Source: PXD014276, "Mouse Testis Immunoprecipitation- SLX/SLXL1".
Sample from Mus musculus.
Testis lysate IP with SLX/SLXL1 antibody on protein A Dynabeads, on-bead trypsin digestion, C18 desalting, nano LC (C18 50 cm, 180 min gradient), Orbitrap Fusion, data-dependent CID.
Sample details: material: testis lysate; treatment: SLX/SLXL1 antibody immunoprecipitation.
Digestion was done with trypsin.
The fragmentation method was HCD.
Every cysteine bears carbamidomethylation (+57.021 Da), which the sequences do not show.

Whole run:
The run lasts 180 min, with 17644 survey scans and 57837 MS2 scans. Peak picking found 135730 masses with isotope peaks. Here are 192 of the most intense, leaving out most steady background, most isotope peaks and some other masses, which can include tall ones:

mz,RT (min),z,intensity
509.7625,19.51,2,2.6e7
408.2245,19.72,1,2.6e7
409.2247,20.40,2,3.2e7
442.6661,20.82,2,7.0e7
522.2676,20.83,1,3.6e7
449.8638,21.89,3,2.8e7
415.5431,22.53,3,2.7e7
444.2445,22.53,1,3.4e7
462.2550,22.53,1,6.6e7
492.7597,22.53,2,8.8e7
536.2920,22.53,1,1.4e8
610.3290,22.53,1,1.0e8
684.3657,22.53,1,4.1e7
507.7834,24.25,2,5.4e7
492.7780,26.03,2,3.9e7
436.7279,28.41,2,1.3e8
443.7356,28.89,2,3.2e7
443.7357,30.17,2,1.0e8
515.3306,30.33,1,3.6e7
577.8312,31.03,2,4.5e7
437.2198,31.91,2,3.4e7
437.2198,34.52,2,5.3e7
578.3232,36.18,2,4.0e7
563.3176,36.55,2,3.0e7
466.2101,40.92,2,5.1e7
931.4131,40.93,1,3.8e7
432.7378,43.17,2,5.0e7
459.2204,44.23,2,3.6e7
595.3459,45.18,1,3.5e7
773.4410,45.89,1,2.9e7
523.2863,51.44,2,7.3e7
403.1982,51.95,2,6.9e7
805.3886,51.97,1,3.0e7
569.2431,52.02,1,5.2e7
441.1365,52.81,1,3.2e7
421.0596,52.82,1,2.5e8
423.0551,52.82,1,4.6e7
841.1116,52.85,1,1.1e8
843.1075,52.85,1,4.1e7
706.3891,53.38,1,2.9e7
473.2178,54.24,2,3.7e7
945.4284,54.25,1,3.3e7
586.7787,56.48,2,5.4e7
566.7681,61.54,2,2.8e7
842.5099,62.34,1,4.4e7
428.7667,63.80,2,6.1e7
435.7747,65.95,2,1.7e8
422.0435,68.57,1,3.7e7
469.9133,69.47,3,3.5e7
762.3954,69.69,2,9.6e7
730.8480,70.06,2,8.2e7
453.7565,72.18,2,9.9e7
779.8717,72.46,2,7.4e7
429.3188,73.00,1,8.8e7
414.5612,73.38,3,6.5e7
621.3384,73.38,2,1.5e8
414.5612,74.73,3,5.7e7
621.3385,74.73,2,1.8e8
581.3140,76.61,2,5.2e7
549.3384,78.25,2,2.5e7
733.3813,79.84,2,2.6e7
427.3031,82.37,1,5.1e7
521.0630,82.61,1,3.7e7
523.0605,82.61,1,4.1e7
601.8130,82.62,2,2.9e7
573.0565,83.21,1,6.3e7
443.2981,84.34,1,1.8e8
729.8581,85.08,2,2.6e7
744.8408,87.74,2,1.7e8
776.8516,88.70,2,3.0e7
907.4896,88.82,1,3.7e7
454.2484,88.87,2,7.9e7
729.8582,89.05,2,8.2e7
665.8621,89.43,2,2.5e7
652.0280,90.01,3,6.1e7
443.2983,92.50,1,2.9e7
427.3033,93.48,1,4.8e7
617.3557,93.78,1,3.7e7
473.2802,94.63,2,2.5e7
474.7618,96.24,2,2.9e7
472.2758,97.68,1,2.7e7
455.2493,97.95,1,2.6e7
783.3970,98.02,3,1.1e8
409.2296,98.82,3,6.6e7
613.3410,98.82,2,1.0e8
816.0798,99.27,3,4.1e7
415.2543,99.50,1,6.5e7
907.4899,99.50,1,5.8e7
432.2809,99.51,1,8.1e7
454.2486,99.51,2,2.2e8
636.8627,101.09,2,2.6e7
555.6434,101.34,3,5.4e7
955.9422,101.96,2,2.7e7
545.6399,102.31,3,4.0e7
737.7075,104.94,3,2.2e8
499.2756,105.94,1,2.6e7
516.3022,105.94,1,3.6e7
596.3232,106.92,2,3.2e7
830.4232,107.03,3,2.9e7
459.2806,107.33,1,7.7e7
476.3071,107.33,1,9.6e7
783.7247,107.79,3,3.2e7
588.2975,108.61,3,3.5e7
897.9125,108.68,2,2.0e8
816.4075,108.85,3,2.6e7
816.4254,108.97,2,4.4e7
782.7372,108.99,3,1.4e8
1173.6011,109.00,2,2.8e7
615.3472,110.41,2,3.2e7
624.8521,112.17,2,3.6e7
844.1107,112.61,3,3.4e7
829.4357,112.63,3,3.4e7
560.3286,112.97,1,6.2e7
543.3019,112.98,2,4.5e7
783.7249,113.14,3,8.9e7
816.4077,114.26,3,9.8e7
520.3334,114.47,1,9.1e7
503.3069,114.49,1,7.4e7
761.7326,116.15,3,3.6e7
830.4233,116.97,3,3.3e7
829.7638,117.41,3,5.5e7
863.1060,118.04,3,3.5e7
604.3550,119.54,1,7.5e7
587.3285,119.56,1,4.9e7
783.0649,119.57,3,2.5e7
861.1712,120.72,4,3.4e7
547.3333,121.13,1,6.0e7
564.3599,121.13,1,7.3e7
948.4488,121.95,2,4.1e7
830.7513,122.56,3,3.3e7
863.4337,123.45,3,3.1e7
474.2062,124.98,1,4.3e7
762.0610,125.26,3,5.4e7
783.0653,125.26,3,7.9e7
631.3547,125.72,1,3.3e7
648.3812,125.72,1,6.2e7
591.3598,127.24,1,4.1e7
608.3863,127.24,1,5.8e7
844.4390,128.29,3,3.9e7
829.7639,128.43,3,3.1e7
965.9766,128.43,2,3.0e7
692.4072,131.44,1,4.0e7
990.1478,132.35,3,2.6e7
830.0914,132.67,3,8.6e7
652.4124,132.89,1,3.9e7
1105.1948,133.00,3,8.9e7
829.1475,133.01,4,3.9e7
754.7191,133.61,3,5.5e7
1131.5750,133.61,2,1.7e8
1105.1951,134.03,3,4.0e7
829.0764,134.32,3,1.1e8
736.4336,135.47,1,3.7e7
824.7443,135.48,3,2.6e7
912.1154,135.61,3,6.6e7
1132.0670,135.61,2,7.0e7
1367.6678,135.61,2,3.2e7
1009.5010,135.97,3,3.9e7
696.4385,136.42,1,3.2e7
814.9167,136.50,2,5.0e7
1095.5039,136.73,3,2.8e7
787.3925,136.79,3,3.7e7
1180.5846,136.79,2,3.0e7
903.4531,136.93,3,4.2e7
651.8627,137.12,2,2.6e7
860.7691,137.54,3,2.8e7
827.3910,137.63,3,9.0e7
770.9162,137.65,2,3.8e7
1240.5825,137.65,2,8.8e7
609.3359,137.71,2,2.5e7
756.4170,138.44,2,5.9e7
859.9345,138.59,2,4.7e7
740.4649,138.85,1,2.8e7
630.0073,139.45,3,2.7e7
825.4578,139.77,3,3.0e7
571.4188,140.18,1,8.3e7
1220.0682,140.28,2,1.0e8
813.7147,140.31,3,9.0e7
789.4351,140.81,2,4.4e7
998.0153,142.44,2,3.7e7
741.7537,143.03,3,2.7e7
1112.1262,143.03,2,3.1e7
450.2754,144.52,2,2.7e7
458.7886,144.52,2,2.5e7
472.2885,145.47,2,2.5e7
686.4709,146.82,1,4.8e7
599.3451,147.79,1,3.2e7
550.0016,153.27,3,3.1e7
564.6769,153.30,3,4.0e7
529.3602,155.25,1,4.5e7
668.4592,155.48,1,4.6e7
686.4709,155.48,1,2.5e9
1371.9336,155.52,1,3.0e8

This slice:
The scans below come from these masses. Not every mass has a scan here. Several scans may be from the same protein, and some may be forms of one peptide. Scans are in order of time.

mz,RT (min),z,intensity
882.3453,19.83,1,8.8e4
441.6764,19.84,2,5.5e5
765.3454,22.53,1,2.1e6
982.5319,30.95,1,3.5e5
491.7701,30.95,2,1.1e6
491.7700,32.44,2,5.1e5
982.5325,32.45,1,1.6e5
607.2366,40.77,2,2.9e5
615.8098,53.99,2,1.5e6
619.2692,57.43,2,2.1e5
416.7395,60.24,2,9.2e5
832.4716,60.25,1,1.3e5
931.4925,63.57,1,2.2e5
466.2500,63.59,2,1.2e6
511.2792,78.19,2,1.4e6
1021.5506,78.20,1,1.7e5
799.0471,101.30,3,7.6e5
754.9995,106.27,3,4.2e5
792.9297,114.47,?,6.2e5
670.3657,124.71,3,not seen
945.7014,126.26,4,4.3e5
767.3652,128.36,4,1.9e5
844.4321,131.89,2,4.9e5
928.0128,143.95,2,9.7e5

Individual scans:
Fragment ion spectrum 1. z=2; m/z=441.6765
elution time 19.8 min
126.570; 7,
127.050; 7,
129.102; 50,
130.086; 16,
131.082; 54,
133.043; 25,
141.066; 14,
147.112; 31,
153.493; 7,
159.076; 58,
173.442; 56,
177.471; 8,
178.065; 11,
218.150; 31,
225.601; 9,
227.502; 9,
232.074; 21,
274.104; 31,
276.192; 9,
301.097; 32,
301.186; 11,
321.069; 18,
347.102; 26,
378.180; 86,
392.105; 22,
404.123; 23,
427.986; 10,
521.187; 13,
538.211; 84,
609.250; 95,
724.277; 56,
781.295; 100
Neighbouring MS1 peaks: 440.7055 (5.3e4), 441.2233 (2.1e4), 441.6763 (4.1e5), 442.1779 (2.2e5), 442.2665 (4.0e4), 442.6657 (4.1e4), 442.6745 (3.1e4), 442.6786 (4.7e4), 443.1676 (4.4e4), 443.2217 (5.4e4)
Ions assigned: y1-H2O (129.10), y1-NH3 (130.09), a2 (131.08), C(cam) immonium (133.04), b2-H2O (141.07), y1 (147.11), b2 (159.08), y2 (218.15), int AC (232.07), b3 (274.10), int CC (321.07), int DAC (347.10), y3 (378.18), int ACC (392.11), int GDAC (404.12), y4-NH3 (521.19), y4 (538.21), y5 (609.25), y6 (724.28), y7 (781.30)
Best match: TGDACCAK, 0.99

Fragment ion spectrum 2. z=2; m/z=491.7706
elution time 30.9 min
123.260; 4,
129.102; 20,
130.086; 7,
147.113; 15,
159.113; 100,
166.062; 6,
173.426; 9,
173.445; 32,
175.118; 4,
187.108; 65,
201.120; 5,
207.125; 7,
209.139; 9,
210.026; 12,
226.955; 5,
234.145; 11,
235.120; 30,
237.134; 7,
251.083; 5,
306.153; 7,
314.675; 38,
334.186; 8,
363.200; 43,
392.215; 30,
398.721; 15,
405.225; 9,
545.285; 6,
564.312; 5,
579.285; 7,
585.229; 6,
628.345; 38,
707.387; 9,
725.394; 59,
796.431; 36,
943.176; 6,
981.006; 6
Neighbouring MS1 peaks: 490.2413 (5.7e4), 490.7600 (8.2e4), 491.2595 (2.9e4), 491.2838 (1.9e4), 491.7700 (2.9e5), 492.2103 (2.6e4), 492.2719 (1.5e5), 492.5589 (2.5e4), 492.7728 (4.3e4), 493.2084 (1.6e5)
Ions assigned: y1-H2O (129.10), y1-NH3 (130.09), y1 (147.11), a2 (159.11), b2 (187.11), int PH-CO (207.13), int HV-CO (209.14), y2 (234.15), int PH (235.12), int HV (237.13), y6++ (314.68), int PHV (334.19), y7++ (363.20), y4 (392.22), y8++ (398.72), int VAPH (405.23), int PHVSAS (579.29), y6 (628.35), y7-H2O (707.39), y7 (725.39), y8 (796.43)
Best match: SVAPHVSASK, 0.99

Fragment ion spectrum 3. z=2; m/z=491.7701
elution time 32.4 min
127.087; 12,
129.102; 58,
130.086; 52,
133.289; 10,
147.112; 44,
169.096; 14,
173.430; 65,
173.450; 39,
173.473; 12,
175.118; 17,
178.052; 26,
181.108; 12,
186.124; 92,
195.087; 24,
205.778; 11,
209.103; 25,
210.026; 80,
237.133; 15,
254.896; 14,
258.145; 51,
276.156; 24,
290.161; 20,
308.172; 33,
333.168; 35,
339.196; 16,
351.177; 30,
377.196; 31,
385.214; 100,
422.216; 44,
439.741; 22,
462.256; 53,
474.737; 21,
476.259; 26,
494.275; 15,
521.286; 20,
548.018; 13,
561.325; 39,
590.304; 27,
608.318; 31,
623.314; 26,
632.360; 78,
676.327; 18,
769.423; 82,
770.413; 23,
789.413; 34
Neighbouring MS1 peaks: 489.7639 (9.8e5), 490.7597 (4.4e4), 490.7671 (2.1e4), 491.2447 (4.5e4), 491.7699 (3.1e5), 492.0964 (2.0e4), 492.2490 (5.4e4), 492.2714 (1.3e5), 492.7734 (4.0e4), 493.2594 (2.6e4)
Ions assigned: y1-H2O (129.10), y1-NH3 (130.09), y1 (147.11), int HA-CO (181.11), a2 (186.12), int HA (209.10), int VH (237.13), y2-H2O (258.15), y2 (276.16), y6-NH3++ (308.17), b3-H2O (333.17), b3 (351.18), y7++ (385.21), b4 (422.22), y4 (462.26), b5 (521.29), y5 (561.33), b6-H2O (590.30), b6 (608.32), y6 (632.36), y7 (769.42)
Best match: NVHAVSVEK, 0.99

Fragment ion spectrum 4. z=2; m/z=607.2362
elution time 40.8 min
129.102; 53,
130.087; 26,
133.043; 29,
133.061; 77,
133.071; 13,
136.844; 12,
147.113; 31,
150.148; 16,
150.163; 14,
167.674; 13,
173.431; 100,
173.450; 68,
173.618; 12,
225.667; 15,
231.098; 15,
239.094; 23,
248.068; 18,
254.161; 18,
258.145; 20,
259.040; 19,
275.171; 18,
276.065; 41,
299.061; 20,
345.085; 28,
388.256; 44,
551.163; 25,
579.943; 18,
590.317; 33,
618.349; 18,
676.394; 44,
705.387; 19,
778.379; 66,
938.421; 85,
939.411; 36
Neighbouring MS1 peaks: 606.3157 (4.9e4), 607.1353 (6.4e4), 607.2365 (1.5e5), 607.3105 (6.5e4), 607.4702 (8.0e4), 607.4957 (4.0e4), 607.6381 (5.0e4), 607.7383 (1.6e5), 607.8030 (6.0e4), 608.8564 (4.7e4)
Ions assigned: y1-H2O (129.10), y1-NH3 (130.09), C(cam) immonium (133.04), y1 (147.11), a2 (248.07), y2-NH3 (258.15), y2 (275.17), b2 (276.07), y3 (388.26), int CCTE (551.16), y5 (618.35), y6 (778.38), y7 (938.42)
Best match: DCCCTELQK, 0.99

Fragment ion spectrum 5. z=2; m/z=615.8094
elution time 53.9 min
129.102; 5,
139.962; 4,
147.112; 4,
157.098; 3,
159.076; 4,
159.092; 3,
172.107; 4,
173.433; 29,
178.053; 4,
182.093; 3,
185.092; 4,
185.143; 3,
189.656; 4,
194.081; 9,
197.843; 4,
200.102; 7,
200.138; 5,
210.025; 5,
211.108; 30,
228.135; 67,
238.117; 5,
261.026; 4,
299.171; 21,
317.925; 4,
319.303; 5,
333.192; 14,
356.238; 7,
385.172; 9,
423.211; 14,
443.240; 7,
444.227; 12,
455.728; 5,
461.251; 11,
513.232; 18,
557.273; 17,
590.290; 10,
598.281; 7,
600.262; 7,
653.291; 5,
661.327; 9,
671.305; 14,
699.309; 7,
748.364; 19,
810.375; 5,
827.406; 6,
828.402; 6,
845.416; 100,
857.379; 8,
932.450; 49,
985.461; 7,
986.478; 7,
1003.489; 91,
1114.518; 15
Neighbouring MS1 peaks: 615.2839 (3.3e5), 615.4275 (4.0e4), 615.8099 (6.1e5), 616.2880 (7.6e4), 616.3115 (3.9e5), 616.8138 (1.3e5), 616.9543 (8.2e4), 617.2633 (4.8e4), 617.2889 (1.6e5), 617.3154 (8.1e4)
Ions assigned: y1-H2O (129.10), y1 (147.11), int SP-CO (157.10), int AS (159.08), W immonium (159.09), int QA-CO (172.11), int SP (185.09), int QA (200.10), a2 (200.14), b2-NH3 (211.11), b2 (228.14), b3 (299.17), y2 (333.19), int PSAE (385.17), y7++ (423.21), y3-H2O (443.24), y3-NH3 (444.23), y3 (461.25), int PSAEQ (513.23), y10-H2O++ (557.27), y4 (590.29), y5 (661.33), int PSAEQW (699.31), y6 (748.36), y7-H2O (827.41), y7-H2O isotope (828.40), y7 (845.42), y8 (932.45), y9 (1003.49), y10-NH3 (1114.52)
Best match: VQASPSAEQWK, 0.99

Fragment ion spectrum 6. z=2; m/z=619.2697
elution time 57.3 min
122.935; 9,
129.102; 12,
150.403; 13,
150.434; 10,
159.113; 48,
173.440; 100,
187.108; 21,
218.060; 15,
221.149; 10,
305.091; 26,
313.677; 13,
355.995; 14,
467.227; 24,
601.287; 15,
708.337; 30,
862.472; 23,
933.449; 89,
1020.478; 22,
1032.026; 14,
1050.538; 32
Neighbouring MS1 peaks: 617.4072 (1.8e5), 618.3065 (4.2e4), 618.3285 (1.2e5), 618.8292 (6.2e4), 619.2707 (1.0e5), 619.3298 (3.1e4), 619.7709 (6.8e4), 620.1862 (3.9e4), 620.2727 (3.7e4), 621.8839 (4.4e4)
Ions assigned: b2 (218.06), b3 (305.09), y8++ (467.23), y6 (708.34), y8 (933.45), y9 (1020.48)
Best match: CGSPQDSLMSR, 0.75 or anything else, 0.25

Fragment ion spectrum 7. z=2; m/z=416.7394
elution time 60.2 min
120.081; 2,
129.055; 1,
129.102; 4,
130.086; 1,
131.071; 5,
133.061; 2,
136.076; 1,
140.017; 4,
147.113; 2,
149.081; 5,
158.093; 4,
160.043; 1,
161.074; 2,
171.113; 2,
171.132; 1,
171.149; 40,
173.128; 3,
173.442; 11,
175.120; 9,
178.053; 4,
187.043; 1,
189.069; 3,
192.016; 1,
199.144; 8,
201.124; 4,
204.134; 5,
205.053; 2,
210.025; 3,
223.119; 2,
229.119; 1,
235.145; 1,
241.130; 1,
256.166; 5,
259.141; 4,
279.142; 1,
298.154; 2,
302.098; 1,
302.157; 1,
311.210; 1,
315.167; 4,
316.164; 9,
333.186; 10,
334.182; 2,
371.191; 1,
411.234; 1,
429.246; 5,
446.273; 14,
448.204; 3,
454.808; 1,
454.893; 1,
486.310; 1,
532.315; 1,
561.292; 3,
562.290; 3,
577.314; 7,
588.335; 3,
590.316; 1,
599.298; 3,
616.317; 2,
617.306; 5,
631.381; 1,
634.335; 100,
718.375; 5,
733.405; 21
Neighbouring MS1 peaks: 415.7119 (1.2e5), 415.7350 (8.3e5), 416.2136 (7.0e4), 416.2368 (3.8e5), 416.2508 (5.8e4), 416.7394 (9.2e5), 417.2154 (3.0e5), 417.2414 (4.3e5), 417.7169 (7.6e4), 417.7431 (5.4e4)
Ions assigned: y1-NH3 (158.09), int GM-CO (161.07), int LG (171.11), a2 (171.15), y1 (175.12), int GM (189.07), b2 (199.14), b3 (256.17), y2-NH3 (259.14), int GML (302.16), y3-NH3 (316.16), y3 (333.19), y4-NH3 (429.25), y4 (446.27), y5 (577.31), y6-NH3 (617.31), y6 (634.34), y7 (733.41)
Best match: VVGMLGTR, 0.99

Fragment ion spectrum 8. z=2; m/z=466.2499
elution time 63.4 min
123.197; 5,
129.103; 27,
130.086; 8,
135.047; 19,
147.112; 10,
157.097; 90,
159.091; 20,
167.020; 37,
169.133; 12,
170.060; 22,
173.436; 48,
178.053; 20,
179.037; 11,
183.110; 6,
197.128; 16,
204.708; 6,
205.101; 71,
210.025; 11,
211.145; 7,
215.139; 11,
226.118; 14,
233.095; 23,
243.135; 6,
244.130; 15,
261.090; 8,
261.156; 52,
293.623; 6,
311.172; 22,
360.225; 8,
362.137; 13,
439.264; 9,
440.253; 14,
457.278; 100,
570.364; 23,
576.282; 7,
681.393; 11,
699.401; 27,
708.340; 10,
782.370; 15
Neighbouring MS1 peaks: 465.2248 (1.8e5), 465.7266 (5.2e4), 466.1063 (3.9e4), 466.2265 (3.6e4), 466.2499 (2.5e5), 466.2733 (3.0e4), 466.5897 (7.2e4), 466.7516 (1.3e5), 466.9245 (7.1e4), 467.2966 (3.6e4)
Ions assigned: y1-H2O (129.10), y1-NH3 (130.09), y1 (147.11), int PV-CO (169.13), int PV (197.13), a2 (205.10), int LP (211.15), int EL-CO (215.14), b2 (233.10), int EL (243.14), y2-NH3 (244.13), int ME (261.09), y2 (261.16), int PVN (311.17), y3 (360.23), b3 (362.14), y4-H2O (439.26), y4-NH3 (440.25), y4 (457.28), y5 (570.36), y6-H2O (681.39), y6 (699.40)
Best match: TMELPVNK, 0.99

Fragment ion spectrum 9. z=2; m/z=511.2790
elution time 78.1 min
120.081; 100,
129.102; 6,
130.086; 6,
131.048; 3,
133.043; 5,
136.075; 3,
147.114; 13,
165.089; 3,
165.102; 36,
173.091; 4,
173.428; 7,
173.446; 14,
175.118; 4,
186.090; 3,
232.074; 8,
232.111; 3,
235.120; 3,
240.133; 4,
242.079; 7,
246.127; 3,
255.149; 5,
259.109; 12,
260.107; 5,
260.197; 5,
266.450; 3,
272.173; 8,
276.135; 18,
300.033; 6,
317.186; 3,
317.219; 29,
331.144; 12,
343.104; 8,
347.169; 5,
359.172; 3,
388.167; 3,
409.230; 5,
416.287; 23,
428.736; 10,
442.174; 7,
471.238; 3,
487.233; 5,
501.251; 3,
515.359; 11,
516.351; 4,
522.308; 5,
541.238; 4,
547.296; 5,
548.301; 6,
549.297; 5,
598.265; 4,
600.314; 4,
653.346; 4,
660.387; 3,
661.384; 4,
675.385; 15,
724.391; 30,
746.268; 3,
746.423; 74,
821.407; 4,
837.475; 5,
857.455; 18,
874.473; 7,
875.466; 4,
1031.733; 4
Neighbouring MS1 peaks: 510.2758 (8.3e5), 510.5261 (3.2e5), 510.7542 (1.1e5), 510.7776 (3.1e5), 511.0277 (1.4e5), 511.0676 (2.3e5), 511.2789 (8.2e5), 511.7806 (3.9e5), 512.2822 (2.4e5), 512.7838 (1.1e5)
Ions assigned: F immonium (120.08), y1-H2O (129.10), y1-NH3 (130.09), C(cam) immonium (133.04), y1 (147.11), int AC (232.07), int CV-CO (232.11), b2-NH3 (259.11), int CV (260.11), y2 (260.20), b2 (276.14), y3 (317.22), int ACV (331.14), b3 (347.17), y4 (416.29), y5 (515.36), y6 (675.39), y7 (746.42), y8-NH3 (857.46), y8 (874.47)
Best match: FQACVVGLK, 0.99

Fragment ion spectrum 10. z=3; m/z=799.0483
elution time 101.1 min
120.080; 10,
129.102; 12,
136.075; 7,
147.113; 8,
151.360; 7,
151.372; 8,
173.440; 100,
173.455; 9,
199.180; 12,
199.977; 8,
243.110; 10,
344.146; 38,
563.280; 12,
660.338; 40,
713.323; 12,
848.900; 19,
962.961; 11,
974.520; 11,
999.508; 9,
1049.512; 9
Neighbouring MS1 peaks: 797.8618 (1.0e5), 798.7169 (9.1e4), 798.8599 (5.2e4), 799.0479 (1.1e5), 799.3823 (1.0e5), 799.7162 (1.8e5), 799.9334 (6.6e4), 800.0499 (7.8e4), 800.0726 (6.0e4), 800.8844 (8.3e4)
Ions assigned: F immonium (120.08), y1-H2O (129.10), Y immonium (136.08), y1 (147.11), int NQ (243.11), b3 (344.15), y5 (563.28), y6 (660.34), y12++ (713.32), y15++ (848.90)
Best match: LDDLNQSLADYCAQKPPN[Deamidated]GFK, 0.85 or anything else, 0.15

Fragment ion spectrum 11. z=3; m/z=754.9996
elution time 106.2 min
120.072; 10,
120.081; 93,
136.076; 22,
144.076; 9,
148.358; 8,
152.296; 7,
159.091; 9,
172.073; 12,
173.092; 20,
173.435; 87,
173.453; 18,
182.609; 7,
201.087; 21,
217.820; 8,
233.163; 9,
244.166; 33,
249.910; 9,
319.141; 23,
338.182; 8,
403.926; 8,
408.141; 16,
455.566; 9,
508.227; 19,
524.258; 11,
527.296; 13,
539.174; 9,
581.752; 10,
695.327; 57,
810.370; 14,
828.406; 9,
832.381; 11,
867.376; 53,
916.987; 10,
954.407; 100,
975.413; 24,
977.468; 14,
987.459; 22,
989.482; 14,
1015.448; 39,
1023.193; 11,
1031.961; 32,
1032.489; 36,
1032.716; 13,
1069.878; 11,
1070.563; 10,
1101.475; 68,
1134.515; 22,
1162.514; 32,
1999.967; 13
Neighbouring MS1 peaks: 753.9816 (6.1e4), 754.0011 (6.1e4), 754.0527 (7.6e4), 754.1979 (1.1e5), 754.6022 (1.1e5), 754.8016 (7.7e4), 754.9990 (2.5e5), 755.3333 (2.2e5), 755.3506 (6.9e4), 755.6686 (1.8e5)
Ions assigned: F immonium (120.08), Y immonium (136.08), int GN-CO (144.08), W immonium (159.09), int GN (172.07), a2 (173.09), b2 (201.09), y2 (338.18), b9++ (508.23), y3 (524.26), b5 (527.30), int CCAF (539.17), y5 (695.33), y7 (867.38), y8 (954.41), y16++ (975.41), b9 (1015.45), y17++ (1031.96), y9 (1101.48), a10 (1134.52), b10 (1162.51)
Best match: AEIGRPCCAFFSGDGNWYR, 0.99

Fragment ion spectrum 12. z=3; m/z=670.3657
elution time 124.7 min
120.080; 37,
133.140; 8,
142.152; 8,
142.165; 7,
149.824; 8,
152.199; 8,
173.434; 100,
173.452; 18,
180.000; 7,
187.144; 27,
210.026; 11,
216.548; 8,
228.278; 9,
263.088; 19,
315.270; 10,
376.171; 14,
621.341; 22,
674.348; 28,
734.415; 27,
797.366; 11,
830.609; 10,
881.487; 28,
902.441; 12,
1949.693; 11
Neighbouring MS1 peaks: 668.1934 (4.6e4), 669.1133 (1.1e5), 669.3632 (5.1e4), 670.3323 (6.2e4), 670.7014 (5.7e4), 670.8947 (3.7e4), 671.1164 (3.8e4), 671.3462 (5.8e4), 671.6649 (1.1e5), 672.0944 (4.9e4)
Ions assigned: F immonium (120.08), b5 (621.34), y6 (674.35), b6 (734.42), b7 (881.49), y8 (902.44)
Best match: HEQILLFLLNNPTNQSK, 0.90

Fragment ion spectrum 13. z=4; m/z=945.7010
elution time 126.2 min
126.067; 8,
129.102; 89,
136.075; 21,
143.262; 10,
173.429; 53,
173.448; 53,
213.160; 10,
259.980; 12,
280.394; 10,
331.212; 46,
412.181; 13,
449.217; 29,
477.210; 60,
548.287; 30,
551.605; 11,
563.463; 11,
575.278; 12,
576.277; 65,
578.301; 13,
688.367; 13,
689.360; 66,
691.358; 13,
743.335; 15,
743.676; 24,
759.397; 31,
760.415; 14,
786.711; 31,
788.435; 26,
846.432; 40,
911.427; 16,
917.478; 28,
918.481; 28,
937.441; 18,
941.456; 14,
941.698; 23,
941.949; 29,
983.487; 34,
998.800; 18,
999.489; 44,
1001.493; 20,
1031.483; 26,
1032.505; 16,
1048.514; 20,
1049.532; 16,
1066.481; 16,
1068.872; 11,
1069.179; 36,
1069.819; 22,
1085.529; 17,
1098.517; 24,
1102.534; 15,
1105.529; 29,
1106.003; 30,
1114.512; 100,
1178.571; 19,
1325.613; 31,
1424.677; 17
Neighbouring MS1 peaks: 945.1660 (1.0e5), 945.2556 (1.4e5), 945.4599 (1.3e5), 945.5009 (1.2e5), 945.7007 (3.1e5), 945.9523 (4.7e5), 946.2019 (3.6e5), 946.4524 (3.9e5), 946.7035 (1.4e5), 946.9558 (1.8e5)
Ions assigned: Y immonium (136.08), int VL (213.16), y3 (331.21), int PGEQ (412.18), a4 (449.22), b4 (477.21), y5 (575.28), b5 (576.28), y6 (688.37), b6 (689.36), y21+++ (743.34), y21+++ isotope (743.68), y7 (759.40), b7 (788.44), y8 (846.43), y26+++ (911.43), b8 (917.48), b8 isotope (918.48), precursor-NH3++++ (941.46), precursor-NH3++++ isotope (941.70), precursor-NH3++++ 2nd isotope (941.95), y9 (983.49), b29+++ (1031.48), b9 (1048.51), b30+++ (1069.18), y10 (1098.52), b10 (1105.53), y21-NH3++ (1106.00), y21++ (1114.51), y22++ (1178.57), b12 (1325.61), b13 (1424.68)
Best match: [Gln->pyro-Glu]-QLDHVLVEMGYGVKPGEQSSTEQSVDHSALEDVGR, 0.99

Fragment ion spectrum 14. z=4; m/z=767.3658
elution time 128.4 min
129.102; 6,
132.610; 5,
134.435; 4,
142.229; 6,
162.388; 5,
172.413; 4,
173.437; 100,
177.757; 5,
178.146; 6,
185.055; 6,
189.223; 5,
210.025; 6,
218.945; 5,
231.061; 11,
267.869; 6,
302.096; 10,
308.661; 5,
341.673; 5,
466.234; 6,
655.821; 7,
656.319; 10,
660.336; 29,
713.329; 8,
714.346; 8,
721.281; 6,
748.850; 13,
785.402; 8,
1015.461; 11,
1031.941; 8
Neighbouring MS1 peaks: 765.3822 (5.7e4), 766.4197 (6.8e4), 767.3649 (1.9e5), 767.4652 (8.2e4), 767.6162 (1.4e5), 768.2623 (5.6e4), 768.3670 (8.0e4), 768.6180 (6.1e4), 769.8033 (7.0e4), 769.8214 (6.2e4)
Against scan 10, the neutral mass is about 671.31 Da heavier. The peaks in common include scan 10's y6 and y12++. Shifted by that mass: scan 10's b3 to 1015.46 (b9 here).
Ions assigned: y1-H2O (129.10), b2 (231.06), b3 (302.10), y4 (466.23), y11++ (655.82), y11++ isotope (656.32), y6 (660.34), y12++ (713.33), y13++ (748.85), b7 (785.40), b9 (1015.46), b18-NH3++ (1031.94)
Best match: DDALEKLDDLNQSLADYCAQKPPN[Deamidated]GFK, 0.85 or anything else, 0.15

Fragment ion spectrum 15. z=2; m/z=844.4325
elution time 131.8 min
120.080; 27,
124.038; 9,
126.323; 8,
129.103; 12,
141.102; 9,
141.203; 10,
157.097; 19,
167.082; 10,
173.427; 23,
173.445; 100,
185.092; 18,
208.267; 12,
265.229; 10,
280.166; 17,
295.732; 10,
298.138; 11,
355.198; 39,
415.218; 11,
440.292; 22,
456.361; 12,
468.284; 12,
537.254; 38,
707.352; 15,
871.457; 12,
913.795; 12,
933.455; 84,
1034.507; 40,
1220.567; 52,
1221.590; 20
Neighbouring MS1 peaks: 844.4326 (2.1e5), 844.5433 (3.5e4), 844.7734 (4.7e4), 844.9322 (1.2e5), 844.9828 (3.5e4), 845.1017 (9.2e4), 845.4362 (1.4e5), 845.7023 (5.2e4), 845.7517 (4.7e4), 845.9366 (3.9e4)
Ions assigned: y1-H2O (129.10), a2 (157.10), b2-H2O (167.08), b2 (185.09), b3-H2O (280.17), int PEA (298.14), b4 (355.20), b5 (468.28), y4 (537.25), y6 (707.35), y8 (933.46), y9 (1034.51), y10 (1220.57)
Best match: PSLGIWTPEAVCVMK, 0.99

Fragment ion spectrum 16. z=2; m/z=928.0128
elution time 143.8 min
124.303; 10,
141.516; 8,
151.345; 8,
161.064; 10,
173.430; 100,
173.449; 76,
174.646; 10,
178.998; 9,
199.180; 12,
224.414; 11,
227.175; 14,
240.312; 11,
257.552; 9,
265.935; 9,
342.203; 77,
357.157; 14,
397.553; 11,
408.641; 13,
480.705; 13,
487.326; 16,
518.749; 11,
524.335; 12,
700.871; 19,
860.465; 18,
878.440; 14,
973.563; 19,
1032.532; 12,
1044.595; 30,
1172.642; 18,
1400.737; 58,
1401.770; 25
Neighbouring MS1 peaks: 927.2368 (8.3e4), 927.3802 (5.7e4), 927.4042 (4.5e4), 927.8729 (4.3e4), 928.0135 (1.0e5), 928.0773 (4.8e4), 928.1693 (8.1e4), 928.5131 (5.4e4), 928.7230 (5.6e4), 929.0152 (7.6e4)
Ions assigned: a2 (199.18), b2 (227.18), b3 (342.20), int PMQ (357.16), y5 (487.33), y13++ (700.87), y8 (860.47), y9 (973.56), y10 (1044.60), y11 (1172.64), y13 (1400.74)
Best match: LLDLPMQALNCVLAGVK, 0.99

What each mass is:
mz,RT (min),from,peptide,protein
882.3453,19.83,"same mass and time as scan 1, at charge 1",TGDACCAK,Tdrd1
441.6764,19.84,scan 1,TGDACCAK,Tdrd1
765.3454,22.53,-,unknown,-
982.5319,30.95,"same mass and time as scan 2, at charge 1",SVAPHVSASK,Tdrd1
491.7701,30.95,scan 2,SVAPHVSASK,Tdrd1
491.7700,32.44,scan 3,NVHAVSVEK,Tdrd1
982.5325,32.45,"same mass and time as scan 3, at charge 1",NVHAVSVEK,Tdrd1
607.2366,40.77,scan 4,DCCCTELQK,Tdrd1
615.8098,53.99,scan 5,VQASPSAEQWK,Tdrd1
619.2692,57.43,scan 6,CGSPQDSLMSR (uncertain),"Tdrd1, if the peptide is right"
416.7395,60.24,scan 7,VVGMLGTR,Tdrd1
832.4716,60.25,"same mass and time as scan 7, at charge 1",VVGMLGTR,Tdrd1
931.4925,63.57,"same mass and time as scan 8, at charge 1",TMELPVNK,Tdrd1
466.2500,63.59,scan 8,TMELPVNK,Tdrd1
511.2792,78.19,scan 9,FQACVVGLK,Tdrd1
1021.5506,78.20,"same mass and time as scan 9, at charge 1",FQACVVGLK,Tdrd1
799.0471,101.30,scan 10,LDDLNQSLADYCAQKPPN[Deamidated]GFK,Tdrd1
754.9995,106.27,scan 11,AEIGRPCCAFFSGDGNWYR,Tdrd1
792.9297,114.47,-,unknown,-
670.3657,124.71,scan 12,HEQILLFLLNNPTNQSK,Tdrd1
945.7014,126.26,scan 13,[Gln->pyro-Glu]-QLDHVLVEMGYGVKPGEQSSTEQSVDHSALEDVGR,Tdrd1
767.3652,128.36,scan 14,DDALEKLDDLNQSLADYCAQKPPN[Deamidated]GFK,Tdrd1
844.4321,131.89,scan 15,PSLGIWTPEAVCVMK,Tdrd1
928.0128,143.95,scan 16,LLDLPMQALNCVLAGVK,Tdrd1

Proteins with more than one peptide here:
- Scans 1, 2, 3, 4, 5, 7, 8, 9, 10, 11, 12, 13, 14, 15 and 16: 15 peptides of Tudor domain-containing protein 1 (Tdrd1, Q99MV1). These scans cover residues 430-464, 592-623, 635-642, 651-660, 730-775, 842-850, 914-932, 985-992, 1086-1094, 1133-1141 and 1146-1162 of its 1172 residues. Scan 6 may belong here too.